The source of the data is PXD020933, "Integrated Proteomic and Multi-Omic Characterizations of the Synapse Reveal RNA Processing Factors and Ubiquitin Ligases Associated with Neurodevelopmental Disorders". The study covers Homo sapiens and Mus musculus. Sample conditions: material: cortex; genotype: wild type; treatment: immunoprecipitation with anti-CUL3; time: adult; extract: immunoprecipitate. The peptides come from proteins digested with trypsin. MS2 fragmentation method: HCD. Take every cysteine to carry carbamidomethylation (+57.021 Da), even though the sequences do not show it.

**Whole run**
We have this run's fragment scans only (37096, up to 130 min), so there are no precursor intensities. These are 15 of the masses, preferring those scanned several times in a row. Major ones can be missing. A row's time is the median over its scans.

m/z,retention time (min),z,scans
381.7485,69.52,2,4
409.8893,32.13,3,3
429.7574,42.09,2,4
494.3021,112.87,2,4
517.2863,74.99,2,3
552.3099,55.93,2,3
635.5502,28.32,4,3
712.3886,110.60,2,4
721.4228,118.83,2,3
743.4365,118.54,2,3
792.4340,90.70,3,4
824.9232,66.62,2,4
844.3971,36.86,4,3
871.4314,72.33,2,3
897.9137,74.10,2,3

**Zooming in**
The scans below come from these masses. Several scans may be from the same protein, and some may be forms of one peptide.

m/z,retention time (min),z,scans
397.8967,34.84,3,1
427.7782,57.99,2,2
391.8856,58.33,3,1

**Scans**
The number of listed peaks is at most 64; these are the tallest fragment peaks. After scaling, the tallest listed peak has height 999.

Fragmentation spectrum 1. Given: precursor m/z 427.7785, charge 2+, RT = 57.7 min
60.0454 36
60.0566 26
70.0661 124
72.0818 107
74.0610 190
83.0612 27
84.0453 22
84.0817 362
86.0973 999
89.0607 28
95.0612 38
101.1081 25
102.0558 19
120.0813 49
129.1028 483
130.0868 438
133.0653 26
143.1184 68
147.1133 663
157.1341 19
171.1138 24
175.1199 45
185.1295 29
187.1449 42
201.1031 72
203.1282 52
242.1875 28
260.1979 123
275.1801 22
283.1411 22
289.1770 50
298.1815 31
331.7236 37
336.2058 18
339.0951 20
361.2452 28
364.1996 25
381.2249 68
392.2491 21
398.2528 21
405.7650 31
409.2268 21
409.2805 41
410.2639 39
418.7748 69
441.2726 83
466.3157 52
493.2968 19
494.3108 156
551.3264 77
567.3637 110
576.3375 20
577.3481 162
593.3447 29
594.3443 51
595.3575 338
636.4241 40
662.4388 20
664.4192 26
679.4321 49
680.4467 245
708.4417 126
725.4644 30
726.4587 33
Interpreted peaks: imm. L/I = 86.0973; y1 = 147.1133; y1-H2O = 129.1028; y1-NH3 = 130.0868; imm. K-NH3 = 84.0817; b5 = 595.3575; a6 = 680.4467; imm. T = 74.0610; b5-H2O = 577.3481; b4 = 494.3108; b6 = 708.4417; imm. P = 70.0661; y2 = 260.1979; a5 = 567.3637; imm. V = 72.0818; y4-NH3 = 441.2726; precursor-H2O++ = 418.7748; a4 = 466.3157; b5-H2O++ = 289.1770; b5++ = 298.1815; y3 = 361.2452; y2-H2O = 242.1875; imm. K = 101.1081
Candidate: [Formyl]-VRLPTLK, likely

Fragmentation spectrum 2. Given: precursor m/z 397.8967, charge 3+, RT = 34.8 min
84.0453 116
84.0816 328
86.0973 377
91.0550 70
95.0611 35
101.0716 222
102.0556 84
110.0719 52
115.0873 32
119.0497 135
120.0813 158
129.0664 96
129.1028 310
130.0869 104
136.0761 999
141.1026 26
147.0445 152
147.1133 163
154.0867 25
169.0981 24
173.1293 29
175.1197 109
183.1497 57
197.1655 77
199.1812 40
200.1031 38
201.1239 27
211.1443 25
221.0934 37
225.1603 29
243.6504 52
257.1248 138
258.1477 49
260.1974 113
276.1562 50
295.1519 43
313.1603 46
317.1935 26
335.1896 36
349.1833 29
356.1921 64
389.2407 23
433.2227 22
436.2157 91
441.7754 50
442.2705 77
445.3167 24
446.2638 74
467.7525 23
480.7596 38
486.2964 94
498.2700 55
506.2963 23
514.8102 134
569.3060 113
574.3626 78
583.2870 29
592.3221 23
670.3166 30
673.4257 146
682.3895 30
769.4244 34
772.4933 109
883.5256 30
Interpreted peaks: imm. Y = 136.0761; imm. L/I = 86.0973; imm. K-NH3 = 84.0816; y1-H2O = 129.1028; imm. Q = 101.0716; y1 = 147.1133; y6 = 673.4257; GAQ internal = 257.1248; y10++ = 514.8102; imm. E-H2O = 84.0453; y2 = 260.1974; y7 = 772.4933; y1-NH3 = 130.0869; GA internal = 129.0664; y9++ = 486.2964; imm. E = 102.0556; y5 = 574.3626; y8-NH3++ = 442.2705; y4 = 446.2638; GAQV internal = 356.1921; y8-H2O++ = 441.7754; AQ internal = 200.1031; b2 = 221.0934; y8-NH3 = 883.5256; y3 = 389.2407; y10-NH3++ = 506.2963
Candidate: YGAQVVKGELK, near certain

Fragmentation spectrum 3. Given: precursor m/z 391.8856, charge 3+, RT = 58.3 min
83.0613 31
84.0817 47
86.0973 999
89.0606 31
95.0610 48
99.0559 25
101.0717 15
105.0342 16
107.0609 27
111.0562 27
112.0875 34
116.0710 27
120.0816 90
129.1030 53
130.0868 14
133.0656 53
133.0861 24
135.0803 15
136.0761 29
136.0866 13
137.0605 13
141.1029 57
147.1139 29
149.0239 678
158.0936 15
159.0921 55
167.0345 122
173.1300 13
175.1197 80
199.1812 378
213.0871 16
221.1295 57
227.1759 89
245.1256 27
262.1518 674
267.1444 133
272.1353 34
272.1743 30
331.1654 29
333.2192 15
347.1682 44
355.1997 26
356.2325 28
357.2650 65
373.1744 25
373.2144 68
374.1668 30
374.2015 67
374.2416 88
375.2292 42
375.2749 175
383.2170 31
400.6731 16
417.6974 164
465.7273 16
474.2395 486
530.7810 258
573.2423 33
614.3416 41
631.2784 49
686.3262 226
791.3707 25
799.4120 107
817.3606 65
Interpreted peaks: imm. L/I = 86.0973; y2 = 262.1518; y7++ = 474.2395; a2 = 199.1812; y8++ = 530.7810; y6++ = 417.6974; y4++ = 267.1444; b2 = 227.1759; y1 = 175.1197; y6-NH3 = 817.3606; imm. W = 159.0921; y5-NH3 = 631.2784; imm. R-NH3 = 112.0875; DR internal = 272.1353; WDRD internal = 573.2423; y2-NH3 = 245.1256; y7-NH3++ = 465.7273; y1-NH3 = 158.0936
Candidate: ILLWDRDSR, toss-up / LLLWDRDSR, toss-up
The sequence fits with Ile and with Leu.

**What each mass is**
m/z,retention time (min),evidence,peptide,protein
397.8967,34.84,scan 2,YGAQVVKGELK,Btbd9
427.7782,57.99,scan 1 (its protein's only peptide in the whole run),[Formyl]-VRLPTLK (uncertain),"SPPL2C, if the peptide is right (rests on one peptide)"
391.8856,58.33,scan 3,ILLWDRDSR (I or L uncertain),Btbd9

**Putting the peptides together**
- Scans 2 and 3: 2 peptides of BTB/POZ domain-containing protein 9 (Btbd9, Q8C726). These scans cover residues 282-292 and 337-345 of its 612 residues.